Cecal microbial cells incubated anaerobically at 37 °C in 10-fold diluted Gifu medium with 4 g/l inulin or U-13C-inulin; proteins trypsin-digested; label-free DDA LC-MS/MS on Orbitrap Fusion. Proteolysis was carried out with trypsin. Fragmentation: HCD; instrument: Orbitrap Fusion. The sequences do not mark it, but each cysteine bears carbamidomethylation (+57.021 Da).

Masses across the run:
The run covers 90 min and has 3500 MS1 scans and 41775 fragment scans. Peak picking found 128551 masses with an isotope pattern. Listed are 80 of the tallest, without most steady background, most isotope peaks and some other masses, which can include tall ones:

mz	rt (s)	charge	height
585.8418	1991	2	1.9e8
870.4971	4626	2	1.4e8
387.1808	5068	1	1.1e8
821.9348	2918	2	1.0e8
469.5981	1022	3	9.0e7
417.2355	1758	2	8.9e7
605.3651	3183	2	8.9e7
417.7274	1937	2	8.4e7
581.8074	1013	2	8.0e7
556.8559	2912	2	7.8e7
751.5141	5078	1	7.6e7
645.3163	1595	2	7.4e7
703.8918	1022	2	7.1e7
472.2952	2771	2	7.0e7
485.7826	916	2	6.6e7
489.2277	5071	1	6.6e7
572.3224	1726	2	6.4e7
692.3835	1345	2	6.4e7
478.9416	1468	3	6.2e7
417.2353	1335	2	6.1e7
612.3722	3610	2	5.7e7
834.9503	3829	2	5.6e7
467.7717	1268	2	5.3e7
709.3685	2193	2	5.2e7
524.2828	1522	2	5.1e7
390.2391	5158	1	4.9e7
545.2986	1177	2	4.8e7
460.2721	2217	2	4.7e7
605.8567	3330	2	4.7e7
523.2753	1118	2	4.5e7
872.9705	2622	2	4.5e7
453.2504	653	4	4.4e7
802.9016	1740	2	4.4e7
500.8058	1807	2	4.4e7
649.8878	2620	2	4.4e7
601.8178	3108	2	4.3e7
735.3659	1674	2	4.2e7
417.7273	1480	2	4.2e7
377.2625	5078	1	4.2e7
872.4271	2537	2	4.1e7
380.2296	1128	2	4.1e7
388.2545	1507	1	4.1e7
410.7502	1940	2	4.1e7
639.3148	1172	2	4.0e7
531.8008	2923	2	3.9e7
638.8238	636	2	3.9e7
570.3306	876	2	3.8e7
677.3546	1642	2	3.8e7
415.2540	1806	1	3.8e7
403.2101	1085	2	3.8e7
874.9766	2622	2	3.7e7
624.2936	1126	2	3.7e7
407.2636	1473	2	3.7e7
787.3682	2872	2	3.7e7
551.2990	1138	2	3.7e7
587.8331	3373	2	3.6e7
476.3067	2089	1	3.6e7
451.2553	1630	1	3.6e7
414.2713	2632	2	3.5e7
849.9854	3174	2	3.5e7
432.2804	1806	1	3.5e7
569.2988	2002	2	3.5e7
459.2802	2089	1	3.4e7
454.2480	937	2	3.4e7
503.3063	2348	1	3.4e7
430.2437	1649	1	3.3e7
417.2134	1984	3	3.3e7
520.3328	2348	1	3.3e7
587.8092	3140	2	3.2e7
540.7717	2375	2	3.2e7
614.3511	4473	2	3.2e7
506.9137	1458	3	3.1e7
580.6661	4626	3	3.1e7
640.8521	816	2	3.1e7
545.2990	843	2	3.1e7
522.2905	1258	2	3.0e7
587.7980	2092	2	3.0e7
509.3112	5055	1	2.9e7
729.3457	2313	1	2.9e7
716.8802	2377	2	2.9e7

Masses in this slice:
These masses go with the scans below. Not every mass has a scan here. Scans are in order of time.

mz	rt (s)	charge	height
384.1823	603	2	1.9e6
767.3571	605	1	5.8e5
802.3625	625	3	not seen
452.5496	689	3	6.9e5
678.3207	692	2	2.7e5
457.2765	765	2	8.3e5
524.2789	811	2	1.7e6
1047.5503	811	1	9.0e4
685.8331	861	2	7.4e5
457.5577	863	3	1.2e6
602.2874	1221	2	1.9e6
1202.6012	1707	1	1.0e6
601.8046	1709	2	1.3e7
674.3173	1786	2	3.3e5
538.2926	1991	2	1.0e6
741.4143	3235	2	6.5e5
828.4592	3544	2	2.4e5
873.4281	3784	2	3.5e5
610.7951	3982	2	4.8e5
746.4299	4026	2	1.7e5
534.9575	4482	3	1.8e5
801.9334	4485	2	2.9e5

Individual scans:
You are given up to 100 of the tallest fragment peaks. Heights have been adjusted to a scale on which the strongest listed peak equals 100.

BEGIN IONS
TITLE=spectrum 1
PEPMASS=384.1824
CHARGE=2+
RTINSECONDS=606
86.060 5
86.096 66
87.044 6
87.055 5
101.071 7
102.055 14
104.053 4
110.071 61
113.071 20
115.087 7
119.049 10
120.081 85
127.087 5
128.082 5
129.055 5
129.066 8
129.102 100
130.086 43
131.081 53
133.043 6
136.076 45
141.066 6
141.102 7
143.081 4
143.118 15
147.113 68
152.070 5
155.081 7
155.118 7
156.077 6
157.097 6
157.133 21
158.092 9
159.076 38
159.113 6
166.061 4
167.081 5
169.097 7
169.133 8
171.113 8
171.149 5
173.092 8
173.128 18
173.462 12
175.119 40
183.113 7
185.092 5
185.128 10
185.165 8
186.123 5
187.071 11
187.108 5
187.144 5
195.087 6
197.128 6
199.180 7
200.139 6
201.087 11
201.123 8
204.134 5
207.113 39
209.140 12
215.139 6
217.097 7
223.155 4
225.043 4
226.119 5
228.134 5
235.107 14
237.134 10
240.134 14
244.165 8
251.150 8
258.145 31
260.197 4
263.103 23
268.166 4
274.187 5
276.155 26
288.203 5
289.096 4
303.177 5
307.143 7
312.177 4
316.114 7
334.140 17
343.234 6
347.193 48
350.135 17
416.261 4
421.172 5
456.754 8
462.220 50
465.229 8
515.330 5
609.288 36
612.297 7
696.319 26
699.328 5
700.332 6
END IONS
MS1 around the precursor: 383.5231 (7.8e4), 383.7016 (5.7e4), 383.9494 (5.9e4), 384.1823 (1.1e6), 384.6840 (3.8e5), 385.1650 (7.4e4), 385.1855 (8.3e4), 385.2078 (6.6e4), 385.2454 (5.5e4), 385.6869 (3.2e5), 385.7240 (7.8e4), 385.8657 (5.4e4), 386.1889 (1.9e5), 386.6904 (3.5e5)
What each peak is: 147.113: y1 +K; 276.155: y2 +E; 347.193: y3 +A; 462.220: y4 +D; 609.288: y5 +F; 696.319: y6 +S; 159.076: b2 +AS; 421.172: b4 +FD; 129.102: y1-18; 130.086: y1-17; 258.145: y2-18; 141.066: b2-18; 131.081: a2; 316.114: int DAE; 334.140: int FDA; 350.135: int SFD; 102.055: imm. E; 120.081: imm. F
Match: ASFDAEK
Match probability: 0.99

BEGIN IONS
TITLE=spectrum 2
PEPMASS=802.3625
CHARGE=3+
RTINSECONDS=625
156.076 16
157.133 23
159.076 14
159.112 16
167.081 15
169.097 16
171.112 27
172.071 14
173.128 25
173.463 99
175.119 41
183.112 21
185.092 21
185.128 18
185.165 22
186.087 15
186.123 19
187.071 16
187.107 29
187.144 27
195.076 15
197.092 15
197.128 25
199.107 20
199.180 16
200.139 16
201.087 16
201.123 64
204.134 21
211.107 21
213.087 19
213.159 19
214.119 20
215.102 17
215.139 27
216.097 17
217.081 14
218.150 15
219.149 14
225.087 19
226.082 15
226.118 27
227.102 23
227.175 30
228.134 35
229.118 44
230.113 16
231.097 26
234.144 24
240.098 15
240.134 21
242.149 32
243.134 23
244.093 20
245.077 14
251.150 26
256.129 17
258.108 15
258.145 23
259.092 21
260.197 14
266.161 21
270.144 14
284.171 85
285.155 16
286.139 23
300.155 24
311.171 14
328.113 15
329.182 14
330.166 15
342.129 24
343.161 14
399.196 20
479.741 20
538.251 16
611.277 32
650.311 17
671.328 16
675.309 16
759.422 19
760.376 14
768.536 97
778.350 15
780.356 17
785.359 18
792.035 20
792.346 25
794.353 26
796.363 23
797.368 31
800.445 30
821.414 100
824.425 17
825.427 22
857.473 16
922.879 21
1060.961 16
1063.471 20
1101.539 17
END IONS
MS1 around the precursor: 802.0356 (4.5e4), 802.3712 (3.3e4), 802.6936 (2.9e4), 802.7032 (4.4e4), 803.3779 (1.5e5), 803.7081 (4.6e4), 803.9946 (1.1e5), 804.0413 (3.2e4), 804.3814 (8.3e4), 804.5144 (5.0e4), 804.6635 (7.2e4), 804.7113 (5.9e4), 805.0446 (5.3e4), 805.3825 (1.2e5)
What each peak is: 284.171: y2 +HK; 399.196: y3 +D; 611.277: y5 +PD; 821.414: y7 +PL; 479.741: y8^2 +H; 259.092: b2 +EE; 266.161: y2-18; 342.129: b3-18; 231.097: a2; 796.363: precursor-18^3
Match: EETEN(deam)KDDKEDIHPLPDDHK
Match probability: 0.50

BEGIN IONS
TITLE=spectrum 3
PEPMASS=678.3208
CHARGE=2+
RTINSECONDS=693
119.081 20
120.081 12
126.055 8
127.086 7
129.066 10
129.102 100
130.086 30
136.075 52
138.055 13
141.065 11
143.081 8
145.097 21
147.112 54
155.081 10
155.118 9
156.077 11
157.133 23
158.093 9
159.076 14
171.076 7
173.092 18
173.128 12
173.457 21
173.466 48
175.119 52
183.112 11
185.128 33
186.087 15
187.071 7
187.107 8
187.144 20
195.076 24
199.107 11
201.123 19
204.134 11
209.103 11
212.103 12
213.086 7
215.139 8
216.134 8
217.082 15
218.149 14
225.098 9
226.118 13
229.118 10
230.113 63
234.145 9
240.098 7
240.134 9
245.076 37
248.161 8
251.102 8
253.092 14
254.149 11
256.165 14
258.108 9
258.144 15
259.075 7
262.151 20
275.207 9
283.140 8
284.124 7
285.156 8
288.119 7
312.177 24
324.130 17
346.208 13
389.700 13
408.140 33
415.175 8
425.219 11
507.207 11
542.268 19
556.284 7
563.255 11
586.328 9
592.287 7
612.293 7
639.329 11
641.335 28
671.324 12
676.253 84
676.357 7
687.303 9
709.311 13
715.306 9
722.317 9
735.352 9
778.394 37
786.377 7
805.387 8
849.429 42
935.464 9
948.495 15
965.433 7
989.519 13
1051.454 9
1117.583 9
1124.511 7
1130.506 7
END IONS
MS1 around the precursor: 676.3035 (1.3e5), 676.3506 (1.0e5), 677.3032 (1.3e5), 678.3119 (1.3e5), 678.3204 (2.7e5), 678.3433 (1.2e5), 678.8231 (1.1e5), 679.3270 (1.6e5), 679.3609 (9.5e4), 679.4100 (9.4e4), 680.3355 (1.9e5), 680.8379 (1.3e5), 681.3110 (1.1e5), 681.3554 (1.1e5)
What each peak is: 175.119: y1 +R; 312.177: y2 +H; 542.268: y4 +TE; 641.335: y5 +V; 778.394: y6 +H; 389.700: y6^2; 849.429: y7 +A; 425.219: y7^2; 948.495: y8 +V; 556.284: y9^2 +Y; 245.076: b2 +DE; 408.140: b3 +Y; 507.207: b4 +V; 715.306: b6 +AH; 158.093: y1-17; 612.293: y10-17^2; 217.082: a2; 136.075: imm. Y
Match: DEYVAHVTEHR
Match probability: 0.99

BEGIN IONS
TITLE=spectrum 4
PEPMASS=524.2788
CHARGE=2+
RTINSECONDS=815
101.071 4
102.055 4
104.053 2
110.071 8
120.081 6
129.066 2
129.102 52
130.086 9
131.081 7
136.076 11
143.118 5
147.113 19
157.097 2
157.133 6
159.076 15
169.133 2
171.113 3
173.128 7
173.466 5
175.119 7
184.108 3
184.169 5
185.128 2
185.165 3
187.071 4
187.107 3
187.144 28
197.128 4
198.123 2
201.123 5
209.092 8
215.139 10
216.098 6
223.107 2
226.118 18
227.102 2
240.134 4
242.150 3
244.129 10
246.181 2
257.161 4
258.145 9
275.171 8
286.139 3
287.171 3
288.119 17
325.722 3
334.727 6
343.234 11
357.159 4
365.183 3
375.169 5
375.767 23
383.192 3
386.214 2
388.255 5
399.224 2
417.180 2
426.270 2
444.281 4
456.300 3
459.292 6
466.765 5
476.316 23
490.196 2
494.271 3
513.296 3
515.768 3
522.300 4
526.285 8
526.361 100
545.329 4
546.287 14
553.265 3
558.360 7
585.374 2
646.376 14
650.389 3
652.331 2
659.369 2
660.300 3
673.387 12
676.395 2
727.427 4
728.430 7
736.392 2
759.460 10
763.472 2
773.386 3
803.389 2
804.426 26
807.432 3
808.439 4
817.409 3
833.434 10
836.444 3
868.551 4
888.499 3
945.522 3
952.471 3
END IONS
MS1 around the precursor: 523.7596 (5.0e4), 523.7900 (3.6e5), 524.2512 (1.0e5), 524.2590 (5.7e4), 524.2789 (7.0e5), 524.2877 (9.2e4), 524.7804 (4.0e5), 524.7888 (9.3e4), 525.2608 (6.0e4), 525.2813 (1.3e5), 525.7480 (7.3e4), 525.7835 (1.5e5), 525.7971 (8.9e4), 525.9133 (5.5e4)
What each peak is: 147.113: y1 +K; 275.171: y2 +Q; 388.255: y3 +L; 459.292: y4 +A; 558.360: y5 +V; 673.387: y6 +D; 804.426: y7 +M; 466.765: y8^2 +K; 244.129: b2 +DK; 375.169: b3 +M; 490.196: b4 +D; 660.300: b6 +VA; 773.386: b7 +L; 129.102: y1-18; 130.086: y1-17; 257.161: y2-18; 258.145: y2-17; 226.118: b2-18; 227.102: b2-17; 357.159: b3-18; 515.768: precursor-17^2; 286.139: int DVA; 399.224: int DVAL; 417.180: int MDVA; 101.071: imm. Q; 104.053: imm. M
Match: DKMDVALQK
Match probability: 0.99

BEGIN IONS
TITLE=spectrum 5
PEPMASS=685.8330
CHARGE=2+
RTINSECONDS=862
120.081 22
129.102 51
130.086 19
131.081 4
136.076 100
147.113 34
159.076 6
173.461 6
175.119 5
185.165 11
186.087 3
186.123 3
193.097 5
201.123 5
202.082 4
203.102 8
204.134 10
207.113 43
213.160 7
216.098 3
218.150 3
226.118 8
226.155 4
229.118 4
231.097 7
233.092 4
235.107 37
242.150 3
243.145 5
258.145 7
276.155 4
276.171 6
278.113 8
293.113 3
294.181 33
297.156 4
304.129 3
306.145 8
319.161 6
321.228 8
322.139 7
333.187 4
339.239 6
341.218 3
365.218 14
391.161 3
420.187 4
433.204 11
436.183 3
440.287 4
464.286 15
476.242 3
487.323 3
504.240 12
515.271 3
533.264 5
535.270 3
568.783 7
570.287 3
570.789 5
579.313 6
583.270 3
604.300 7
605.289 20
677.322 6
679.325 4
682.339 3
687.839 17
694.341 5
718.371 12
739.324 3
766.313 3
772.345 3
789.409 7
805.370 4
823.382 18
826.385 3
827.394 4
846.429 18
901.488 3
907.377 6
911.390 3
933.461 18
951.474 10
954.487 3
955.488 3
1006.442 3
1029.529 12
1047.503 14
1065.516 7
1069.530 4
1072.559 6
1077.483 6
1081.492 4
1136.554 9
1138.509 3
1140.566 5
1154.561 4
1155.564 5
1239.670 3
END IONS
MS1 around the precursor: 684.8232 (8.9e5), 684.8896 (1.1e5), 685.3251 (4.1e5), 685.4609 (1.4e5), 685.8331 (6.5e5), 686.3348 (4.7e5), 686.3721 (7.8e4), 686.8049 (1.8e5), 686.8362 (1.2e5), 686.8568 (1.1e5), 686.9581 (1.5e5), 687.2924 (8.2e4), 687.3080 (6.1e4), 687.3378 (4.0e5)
What each peak is: 147.113: y1 +K; 294.181: y2 +F; 365.218: y3 +A; 464.286: y4 +V; 579.313: y5 +D; 694.341: y6 +D; 823.382: y7 +E; 951.474: y8 +K; 476.242: y8^2; 1065.516: y9 +N; 533.264: y9^2; 1136.554: y10 +A; 568.783: y10^2; 604.300: y11^2 +A; 235.107: b2 +YA; 306.145: b3 +A; 420.187: b4 +N; 677.322: b6 +KE; 907.377: b8 +DD; 1006.442: b9 +V; 1077.483: b10 +A; 129.102: y1-18; 130.086: y1-17; 276.171: y2-18; 805.370: y7-18; 933.461: y8-18; 1047.503: y9-18; 207.113: a2; 186.087: int AN; 243.145: int NK; 258.145: int KE; 433.204: int DVAF; 120.081: imm. F; 136.076: imm. Y
Match: YAANKEDDVAFK
Match probability: 0.99
Looks chimeric with: KPLPHLVYGSEK, 2+, precursor 684.39. Ions: 226.155: b2; 276.155: y2; 339.239: b3; 583.270: y5; 682.339: y6; 1029.529: y9; 1239.670: y11

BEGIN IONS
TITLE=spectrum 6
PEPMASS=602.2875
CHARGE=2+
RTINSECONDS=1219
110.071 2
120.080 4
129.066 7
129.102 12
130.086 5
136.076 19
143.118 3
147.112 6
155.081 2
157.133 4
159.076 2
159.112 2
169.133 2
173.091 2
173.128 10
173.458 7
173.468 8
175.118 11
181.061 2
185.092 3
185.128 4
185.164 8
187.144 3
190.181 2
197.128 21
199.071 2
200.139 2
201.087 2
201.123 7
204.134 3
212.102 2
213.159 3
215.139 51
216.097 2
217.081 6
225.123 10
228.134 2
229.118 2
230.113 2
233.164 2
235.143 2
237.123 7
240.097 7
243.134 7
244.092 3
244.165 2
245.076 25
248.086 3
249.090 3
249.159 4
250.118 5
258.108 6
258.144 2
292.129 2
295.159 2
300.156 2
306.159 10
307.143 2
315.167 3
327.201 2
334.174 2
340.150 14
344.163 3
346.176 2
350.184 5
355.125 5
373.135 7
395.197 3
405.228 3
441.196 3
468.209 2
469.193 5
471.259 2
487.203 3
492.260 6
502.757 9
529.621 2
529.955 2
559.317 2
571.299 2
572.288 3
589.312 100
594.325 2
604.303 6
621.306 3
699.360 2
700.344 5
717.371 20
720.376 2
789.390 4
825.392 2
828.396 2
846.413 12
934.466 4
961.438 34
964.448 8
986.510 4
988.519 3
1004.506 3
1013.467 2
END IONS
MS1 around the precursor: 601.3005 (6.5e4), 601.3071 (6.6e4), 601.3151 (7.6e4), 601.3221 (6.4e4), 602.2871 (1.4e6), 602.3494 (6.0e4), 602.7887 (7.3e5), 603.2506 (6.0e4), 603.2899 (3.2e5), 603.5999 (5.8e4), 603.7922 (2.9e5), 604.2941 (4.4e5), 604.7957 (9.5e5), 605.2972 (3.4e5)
What each peak is: 175.118: y1 +R; 306.159: y2 +M; 405.228: y3 +V; 492.260: y4 +S; 589.312: y5 +P; 295.159: y5^2; 717.371: y6 +Q; 846.413: y7 +E; 961.438: y8 +D; 243.134: b2 +EI; 487.203: b4 +DE; 571.299: y5-18; 572.288: y5-17; 699.360: y6-18; 700.344: y6-17; 350.184: y6-18^2; 828.396: y7-18; 225.123: b2-18; 340.150: b3-18; 469.193: b4-18; 215.139: a2; 185.092: int PS; 201.123: int ID-28; 217.081: int DE-28; 229.118: int ID; 230.113: int EQ-28; 240.097: int EQ-18; 245.076: int DE; 258.108: int EQ; 355.125: int DEQ-18; 373.135: int DEQ
Match: EIDEQPSVMR
Match probability: 0.99

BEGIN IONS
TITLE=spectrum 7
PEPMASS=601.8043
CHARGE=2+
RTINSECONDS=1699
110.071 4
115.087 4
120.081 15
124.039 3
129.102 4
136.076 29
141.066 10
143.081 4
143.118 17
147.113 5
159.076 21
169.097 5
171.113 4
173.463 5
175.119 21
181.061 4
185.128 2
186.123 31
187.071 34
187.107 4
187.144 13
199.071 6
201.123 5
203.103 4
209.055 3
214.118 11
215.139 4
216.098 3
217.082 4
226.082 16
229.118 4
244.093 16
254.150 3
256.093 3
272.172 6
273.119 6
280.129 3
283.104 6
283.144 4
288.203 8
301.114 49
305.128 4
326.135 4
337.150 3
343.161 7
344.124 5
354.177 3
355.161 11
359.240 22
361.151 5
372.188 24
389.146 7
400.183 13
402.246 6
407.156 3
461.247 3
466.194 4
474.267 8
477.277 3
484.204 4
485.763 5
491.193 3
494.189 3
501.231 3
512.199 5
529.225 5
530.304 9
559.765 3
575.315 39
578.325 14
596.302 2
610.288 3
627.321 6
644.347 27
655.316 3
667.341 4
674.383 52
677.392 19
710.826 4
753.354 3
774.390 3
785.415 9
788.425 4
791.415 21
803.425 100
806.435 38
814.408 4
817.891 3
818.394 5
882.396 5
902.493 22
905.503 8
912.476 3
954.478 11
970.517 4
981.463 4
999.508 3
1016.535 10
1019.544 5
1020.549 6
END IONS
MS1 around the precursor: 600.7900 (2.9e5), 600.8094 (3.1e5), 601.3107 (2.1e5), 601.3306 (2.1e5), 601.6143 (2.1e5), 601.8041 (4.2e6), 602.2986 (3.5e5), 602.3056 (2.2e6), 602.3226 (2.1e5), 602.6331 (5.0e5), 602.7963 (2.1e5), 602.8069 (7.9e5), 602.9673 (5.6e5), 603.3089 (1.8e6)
What each peak is: 175.119: y1 +R; 288.203: y2 +L; 359.240: y3 +A; 474.267: y4 +D; 575.315: y5 +T; 674.383: y6 +V; 803.425: y7 +E; 902.493: y8 +V; 1016.535: y9 +N; 187.071: b2 +GE; 301.114: b3 +N; 400.183: b4 +V; 529.225: b5 +E; 785.415: y7-18; 999.508: y9-17; 283.104: b3-18; 512.199: b5-17; 610.288: b6-18; 159.076: a2; 273.119: a3; 372.188: a4; 501.231: a5; 185.128: int AL; 186.123: int NV-28; 199.071: int TD-18; 201.123: int VT; 214.118: int NV; 216.098: int EN-28; 217.082: int TD; 226.082: int EN-18; 229.118: int VE; 244.093: int EN; 343.161: int ENV
Match: GENVEVTDALR
Match probability: 0.99
Looks chimeric with: GITINTSHVEYETANR, 3+, precursor 602.30. Ions: 171.113: b2; 461.247: y4; 753.354: y6; 882.396: y7; 981.463: y8

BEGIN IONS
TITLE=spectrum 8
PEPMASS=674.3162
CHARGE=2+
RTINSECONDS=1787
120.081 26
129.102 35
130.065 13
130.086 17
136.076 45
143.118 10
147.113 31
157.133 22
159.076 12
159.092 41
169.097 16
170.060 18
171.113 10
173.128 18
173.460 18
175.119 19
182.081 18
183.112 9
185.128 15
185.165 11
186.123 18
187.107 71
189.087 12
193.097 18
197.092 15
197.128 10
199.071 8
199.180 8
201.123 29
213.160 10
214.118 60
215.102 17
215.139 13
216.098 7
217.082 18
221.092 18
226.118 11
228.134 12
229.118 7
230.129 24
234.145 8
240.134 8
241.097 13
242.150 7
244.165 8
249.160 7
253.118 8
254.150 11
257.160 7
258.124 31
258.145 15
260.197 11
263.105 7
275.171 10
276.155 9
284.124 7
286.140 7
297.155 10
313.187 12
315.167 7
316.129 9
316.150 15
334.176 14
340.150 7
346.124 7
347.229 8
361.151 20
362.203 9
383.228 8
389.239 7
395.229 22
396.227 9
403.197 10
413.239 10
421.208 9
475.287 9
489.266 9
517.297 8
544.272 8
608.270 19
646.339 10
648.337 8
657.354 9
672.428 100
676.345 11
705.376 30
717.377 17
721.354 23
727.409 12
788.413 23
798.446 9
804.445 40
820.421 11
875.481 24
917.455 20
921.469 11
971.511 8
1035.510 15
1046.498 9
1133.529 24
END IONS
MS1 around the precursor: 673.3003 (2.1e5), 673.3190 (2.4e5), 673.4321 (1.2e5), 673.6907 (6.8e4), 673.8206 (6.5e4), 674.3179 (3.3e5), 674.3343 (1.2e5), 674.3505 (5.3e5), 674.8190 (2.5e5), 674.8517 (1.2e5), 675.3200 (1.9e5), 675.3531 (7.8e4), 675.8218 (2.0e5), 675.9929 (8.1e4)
What each peak is: 147.113: y1 +K; 276.155: y2 +E; 389.239: y3 +I; 517.297: y4 +Q; 646.339: y5 +E; 717.377: y6 +A; 788.413: y7 +A; 917.455: y8 +E; 1046.498: y9 +E; 1133.529: y10 +S; 215.102: b2 +DV; 129.102: y1-18; 130.086: y1-17; 258.145: y2-18; 197.092: b2-18; 284.124: b3-18; 187.107: a2
Match: DVSEEAAEQIEK
Match probability: 0.99
Looks chimeric with: VNVNTVLAM(ox)DQK, 2+, precursor 674.35. Ions: 214.118: b2; 275.171: y2; 313.187: b3; 608.270: y5; 721.354: y6; 820.421: y7; 921.469: y8; 1035.510: y9

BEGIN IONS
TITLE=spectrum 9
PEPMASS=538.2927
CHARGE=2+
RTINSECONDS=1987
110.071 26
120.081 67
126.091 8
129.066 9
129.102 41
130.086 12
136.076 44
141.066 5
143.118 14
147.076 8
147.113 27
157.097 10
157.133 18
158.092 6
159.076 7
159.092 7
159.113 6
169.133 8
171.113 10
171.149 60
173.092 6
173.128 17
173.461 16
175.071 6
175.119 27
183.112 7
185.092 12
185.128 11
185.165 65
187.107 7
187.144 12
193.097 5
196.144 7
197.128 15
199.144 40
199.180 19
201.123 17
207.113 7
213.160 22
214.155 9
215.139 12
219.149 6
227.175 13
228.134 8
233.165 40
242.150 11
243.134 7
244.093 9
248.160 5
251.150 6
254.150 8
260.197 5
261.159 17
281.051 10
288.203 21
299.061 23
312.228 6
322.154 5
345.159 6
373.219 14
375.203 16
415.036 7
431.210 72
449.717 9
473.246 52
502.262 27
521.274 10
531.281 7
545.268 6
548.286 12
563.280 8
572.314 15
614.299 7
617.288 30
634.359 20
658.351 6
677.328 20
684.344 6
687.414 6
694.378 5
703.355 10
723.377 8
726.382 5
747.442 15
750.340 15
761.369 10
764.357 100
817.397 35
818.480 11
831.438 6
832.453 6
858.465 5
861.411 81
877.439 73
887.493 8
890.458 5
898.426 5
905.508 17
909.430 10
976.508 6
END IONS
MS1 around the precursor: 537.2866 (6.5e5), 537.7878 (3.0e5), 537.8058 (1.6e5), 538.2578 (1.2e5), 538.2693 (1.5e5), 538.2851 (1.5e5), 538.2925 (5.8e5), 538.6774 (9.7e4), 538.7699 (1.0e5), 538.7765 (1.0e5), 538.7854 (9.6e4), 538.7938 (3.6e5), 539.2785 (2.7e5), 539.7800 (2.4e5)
What each peak is: 175.119: y1 +R; 373.219: y3 +PT; 502.262: y4 +E; 617.288: y5 +D; 764.357: y6 +F; 877.439: y7 +I; 976.508: y8 +V; 199.144: b2 +VV; 312.228: b3 +I; 158.092: y1-17; 171.149: a2; 120.081: imm. F
Match: VVIFDEPTR
Match probability: 0.99

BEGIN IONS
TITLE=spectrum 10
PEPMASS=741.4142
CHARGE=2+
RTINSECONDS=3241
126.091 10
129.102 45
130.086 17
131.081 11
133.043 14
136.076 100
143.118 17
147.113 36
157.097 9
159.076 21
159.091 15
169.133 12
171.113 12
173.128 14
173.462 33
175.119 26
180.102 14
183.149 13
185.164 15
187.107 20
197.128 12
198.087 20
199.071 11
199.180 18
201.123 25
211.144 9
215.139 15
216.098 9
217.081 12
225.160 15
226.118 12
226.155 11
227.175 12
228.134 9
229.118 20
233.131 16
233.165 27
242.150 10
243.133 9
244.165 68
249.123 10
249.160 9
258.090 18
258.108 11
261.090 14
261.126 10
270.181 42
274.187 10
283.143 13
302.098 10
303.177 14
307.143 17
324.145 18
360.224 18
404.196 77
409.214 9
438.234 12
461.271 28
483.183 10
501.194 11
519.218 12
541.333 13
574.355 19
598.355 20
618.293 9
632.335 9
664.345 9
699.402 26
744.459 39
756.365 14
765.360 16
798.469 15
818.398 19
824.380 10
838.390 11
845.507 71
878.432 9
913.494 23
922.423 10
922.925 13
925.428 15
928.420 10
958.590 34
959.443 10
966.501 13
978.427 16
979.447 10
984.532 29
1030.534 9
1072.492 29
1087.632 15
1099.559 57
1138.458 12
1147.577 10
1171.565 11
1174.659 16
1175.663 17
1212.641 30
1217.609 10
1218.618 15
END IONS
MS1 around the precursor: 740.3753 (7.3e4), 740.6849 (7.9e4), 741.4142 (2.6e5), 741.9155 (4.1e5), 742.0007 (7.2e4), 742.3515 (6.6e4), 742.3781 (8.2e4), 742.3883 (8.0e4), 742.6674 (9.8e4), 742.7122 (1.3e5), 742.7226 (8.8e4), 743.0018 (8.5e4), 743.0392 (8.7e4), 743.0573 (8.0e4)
What each peak is: 147.113: y1 +K; 244.165: y2 +P; 541.333: y5 +PSI; 598.355: y6 +G; 699.402: y7 +T; 798.469: y8 +V; 913.494: y9 +D; 984.532: y10 +A; 1099.559: y11 +D; 1212.641: y12 +L; 157.097: b2 +VG; 270.181: b3 +I; 130.086: y1-17; 226.155: y2-18; 129.102: a2; 302.098: int DAD
Match: VGILDADVTGPSIPK
Match probability: 0.99

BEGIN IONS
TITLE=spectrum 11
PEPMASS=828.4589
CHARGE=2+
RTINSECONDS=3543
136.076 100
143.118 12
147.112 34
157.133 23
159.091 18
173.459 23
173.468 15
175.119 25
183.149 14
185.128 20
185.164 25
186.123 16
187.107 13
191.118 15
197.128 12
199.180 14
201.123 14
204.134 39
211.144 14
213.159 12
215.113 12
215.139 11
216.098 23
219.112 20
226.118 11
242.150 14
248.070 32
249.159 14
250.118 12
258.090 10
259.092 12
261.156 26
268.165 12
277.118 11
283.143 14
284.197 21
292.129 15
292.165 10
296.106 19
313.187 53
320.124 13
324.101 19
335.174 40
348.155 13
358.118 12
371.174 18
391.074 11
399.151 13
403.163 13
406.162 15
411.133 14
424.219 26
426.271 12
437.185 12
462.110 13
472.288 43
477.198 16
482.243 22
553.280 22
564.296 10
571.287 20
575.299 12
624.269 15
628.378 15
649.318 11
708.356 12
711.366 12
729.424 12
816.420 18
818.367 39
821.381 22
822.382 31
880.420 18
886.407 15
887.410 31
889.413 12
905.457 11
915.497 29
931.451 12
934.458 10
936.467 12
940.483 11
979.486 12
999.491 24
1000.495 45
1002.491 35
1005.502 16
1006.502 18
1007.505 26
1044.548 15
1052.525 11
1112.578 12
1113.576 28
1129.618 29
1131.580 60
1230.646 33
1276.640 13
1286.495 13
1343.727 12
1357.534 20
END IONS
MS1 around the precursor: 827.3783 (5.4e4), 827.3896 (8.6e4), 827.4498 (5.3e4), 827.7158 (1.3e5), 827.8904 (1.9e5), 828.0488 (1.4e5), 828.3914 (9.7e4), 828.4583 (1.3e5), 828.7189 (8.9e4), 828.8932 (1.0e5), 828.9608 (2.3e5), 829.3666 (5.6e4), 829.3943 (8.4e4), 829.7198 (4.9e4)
What each peak is: 175.119: y1 +R; 472.288: y4 +PVT; 628.378: y6 +GV; 729.424: y7 +T; 915.497: y8 +W; 1044.548: y9 +E; 1131.580: y10 +S; 1230.646: y11 +V; 1343.727: y12 +I; 185.128: b2 +IA; 313.187: b3 +Q; 426.271: b4 +I; 1113.576: y10-18; 157.133: a2; 403.163: int SEW; 159.091: imm. W
Match: IAQIVSEWTGVPVTR
Match probability: 0.99

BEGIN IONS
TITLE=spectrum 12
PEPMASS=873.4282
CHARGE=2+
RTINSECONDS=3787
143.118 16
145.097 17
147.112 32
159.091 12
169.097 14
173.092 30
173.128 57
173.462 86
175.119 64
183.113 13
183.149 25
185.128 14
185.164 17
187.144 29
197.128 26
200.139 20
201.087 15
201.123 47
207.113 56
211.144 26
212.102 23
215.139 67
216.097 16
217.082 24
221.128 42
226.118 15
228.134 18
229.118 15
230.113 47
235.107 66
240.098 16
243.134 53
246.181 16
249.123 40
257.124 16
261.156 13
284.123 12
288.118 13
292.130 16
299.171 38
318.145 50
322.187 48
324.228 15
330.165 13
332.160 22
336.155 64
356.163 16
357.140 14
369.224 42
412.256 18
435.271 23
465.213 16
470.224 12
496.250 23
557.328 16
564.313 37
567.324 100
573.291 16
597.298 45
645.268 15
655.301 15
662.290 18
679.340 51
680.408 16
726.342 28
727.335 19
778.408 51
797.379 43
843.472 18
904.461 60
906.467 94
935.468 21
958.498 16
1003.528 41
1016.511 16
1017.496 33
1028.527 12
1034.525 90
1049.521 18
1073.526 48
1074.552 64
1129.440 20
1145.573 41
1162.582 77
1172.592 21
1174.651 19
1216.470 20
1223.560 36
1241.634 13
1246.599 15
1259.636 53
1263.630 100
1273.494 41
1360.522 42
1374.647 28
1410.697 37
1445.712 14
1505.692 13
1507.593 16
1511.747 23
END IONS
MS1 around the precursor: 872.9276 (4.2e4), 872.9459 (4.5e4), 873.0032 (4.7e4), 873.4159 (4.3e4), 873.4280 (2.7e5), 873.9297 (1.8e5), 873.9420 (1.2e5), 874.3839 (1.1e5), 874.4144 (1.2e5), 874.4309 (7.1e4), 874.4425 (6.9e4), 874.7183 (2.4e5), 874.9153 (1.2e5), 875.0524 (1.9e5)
What each peak is: 175.119: y1 +R; 322.187: y2 +F; 435.271: y3 +I; 564.313: y4 +E; 679.340: y5 +D; 778.408: y6 +V; 906.467: y7 +Q; 1034.525: y8 +Q; 1162.582: y9 +Q; 1263.630: y10 +T; 1410.697: y11 +F; 1511.747: y12 +T; 235.107: b2 +YA; 336.155: b3 +T; 1016.511: y8-18; 1017.496: y8-17; 1246.599: y10-17; 318.145: b3-18; 465.213: b4-18; 207.113: a2
Match: YATFTQQQVDEIFR
Match probability: 0.99

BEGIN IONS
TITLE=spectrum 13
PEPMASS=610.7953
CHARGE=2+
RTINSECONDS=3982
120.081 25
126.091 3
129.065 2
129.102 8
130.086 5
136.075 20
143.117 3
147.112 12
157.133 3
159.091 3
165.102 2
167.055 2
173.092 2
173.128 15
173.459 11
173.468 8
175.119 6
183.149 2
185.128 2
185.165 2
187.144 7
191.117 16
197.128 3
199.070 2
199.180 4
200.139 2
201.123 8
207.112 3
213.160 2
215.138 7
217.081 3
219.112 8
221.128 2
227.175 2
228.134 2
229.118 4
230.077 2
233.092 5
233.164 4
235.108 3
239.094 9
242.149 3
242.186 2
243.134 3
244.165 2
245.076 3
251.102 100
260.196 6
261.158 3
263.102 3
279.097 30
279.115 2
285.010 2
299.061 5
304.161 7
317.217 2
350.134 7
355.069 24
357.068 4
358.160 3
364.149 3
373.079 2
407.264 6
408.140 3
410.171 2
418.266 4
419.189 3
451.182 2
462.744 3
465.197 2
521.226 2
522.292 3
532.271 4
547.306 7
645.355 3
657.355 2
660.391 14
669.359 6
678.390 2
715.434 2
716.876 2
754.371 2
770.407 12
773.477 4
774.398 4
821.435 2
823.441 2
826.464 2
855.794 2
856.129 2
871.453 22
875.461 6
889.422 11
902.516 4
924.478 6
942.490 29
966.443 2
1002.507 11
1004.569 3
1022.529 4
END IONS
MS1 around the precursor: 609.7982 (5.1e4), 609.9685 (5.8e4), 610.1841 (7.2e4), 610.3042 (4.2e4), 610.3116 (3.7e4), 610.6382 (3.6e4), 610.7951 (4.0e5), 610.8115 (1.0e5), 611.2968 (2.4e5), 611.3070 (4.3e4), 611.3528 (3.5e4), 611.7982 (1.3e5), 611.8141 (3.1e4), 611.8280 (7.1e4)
What each peak is: 147.112: y1 +K; 260.196: y2 +L; 407.264: y3 +F; 522.292: y4 +D; 669.359: y5 +F; 770.407: y6 +T; 871.453: y7 +T; 942.490: y8 +A; 279.097: b2 +DY; 350.134: b3 +A; 451.182: b4 +T; 129.102: y1-18; 130.086: y1-17; 242.186: y2-18; 924.478: y8-18; 462.744: y8-18^2; 251.102: a2; 173.092: int AT; 207.112: int YA-28; 233.164: int FL-28; 235.108: int YA; 261.158: int FL; 263.102: int FD; 364.149: int TFD; 410.171: int FDF; 465.197: int TTFD; 120.081: imm. F; 136.075: imm. Y
Match: DYATTFDFLK
Match probability: 0.99

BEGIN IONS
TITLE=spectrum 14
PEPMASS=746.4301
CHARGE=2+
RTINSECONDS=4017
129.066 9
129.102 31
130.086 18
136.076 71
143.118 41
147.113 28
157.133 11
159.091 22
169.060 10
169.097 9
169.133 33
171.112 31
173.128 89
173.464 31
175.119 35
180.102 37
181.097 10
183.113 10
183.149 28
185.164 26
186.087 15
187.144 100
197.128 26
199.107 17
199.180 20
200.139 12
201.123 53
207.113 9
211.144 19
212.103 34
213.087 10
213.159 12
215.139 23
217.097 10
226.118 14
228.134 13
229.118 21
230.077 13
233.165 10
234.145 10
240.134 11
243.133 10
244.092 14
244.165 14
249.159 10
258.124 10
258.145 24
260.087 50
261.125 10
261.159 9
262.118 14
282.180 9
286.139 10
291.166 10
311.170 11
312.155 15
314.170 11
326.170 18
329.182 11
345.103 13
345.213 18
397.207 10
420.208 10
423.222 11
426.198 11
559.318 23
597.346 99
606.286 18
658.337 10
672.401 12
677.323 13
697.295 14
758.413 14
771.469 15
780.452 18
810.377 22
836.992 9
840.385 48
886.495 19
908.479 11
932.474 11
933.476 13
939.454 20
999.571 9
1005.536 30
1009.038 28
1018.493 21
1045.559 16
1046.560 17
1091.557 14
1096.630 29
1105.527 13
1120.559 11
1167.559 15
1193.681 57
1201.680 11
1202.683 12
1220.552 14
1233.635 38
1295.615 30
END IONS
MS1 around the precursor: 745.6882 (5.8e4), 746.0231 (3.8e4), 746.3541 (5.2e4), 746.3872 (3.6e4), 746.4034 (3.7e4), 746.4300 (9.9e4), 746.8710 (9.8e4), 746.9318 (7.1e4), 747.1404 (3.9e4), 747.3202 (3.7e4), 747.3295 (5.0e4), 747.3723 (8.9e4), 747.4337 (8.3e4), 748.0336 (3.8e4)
What each peak is: 175.119: y1 +R; 559.318: y5; 672.401: y6 +L; 771.469: y7 +V; 886.495: y8 +D; 999.571: y9 +I; 1096.630: y10 +P; 1193.681: y11 +P; 597.346: y11^2; 171.112: b2 +GI; 143.118: a2
Match: GIQPPIDVLPSLSR
Match probability: 0.99

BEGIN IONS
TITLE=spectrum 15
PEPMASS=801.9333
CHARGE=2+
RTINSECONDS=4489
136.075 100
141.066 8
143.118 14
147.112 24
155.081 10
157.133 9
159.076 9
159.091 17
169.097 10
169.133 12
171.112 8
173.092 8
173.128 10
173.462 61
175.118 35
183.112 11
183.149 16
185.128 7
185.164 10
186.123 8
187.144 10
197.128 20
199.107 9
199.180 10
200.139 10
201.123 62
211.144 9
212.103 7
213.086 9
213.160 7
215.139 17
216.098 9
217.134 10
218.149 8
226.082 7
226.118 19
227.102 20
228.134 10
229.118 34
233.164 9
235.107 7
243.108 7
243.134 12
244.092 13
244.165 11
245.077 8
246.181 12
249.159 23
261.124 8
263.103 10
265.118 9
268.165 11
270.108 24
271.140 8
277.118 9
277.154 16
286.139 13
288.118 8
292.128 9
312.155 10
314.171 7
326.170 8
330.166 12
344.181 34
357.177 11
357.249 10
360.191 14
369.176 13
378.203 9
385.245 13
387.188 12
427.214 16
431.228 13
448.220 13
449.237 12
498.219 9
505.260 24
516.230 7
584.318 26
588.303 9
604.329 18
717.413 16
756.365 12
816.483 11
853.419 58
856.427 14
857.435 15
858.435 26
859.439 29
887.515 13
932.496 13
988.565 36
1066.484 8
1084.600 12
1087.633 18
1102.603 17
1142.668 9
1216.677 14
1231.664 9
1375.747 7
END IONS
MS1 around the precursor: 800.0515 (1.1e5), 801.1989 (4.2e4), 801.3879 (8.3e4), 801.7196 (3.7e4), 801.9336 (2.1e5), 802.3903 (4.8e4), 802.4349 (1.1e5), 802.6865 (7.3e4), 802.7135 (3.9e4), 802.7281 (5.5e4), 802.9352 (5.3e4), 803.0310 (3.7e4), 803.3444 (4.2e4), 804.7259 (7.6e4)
What each peak is: 147.112: y1 +K; 246.181: y2 +V; 505.260: y5 +GSD; 604.329: y6 +V; 717.413: y7 +L; 816.483: y8 +V; 887.515: y9 +A; 988.565: y10 +T; 1087.633: y11 +V; 1216.677: y12 +E; 229.118: b2 +DL; 286.139: b3 +G; 387.188: b4 +T; 516.230: b5 +E; 344.181: y3-17; 369.176: b4-18; 498.219: b5-18; 201.123: a2; 270.108: int GTE-18; 288.118: int GTE; 312.155: int TEV-18; 330.166: int TEV; 385.245: int TAVL
Match: DLGTEVTAVLVGSDVK
Match probability: 0.99

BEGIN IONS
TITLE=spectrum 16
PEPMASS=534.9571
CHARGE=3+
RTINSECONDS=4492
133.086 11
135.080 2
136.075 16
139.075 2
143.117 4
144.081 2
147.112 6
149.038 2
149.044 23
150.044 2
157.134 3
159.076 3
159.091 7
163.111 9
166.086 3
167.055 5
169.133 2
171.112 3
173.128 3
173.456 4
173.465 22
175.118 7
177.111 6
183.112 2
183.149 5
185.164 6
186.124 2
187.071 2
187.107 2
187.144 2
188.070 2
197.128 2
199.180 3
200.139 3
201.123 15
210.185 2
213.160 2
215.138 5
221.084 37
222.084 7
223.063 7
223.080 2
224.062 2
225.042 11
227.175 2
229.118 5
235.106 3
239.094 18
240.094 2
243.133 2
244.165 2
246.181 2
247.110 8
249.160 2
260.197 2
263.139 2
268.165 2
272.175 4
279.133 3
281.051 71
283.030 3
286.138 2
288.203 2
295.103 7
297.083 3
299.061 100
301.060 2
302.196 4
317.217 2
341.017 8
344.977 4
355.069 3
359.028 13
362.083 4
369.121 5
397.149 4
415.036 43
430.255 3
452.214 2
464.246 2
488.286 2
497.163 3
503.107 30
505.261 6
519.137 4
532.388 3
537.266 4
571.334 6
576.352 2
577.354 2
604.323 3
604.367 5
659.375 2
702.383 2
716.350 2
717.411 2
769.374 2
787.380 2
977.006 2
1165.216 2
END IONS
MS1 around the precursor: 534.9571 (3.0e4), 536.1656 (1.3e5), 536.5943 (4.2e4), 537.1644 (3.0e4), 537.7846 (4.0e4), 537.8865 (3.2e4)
Same neutral mass as scan 15, at another charge and at about the same time. Recurring here: scan 15's b2, b3, y1, y2, y5, y6 and y7.
What each peak is: 147.112: y1 +K; 246.181: y2 +V; 505.261: y5 +GSD; 604.323: y6 +V; 717.411: y7 +L; 659.375: y13^2; 229.118: b2 +DL; 286.138: b3 +G; 716.350: b7; 787.380: b8 +A; 769.374: b8-18; 201.123: a2
Match: DLGTEVTAVLVGSDVK
Match probability: 0.90

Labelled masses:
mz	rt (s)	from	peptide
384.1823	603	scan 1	ASFDAEK
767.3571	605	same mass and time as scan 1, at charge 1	ASFDAEK
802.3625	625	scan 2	EETEN(deam)KDDKEDIHPLPDDHK (uncertain)
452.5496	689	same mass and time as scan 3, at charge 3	DEYVAHVTEHR
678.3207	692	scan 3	DEYVAHVTEHR
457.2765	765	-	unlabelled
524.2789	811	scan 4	DKMDVALQK
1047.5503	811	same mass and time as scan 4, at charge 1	DKMDVALQK
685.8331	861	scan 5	YAANKEDDVAFK
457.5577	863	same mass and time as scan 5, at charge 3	YAANKEDDVAFK
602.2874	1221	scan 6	EIDEQPSVMR
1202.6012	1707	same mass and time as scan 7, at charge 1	GENVEVTDALR
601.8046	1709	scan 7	GENVEVTDALR
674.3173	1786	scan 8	DVSEEAAEQIEK
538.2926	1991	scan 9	VVIFDEPTR
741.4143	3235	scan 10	VGILDADVTGPSIPK
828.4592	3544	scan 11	IAQIVSEWTGVPVTR
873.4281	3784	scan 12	YATFTQQQVDEIFR
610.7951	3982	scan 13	DYATTFDFLK
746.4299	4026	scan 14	GIQPPIDVLPSLSR
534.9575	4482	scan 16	DLGTEVTAVLVGSDVK
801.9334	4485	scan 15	DLGTEVTAVLVGSDVK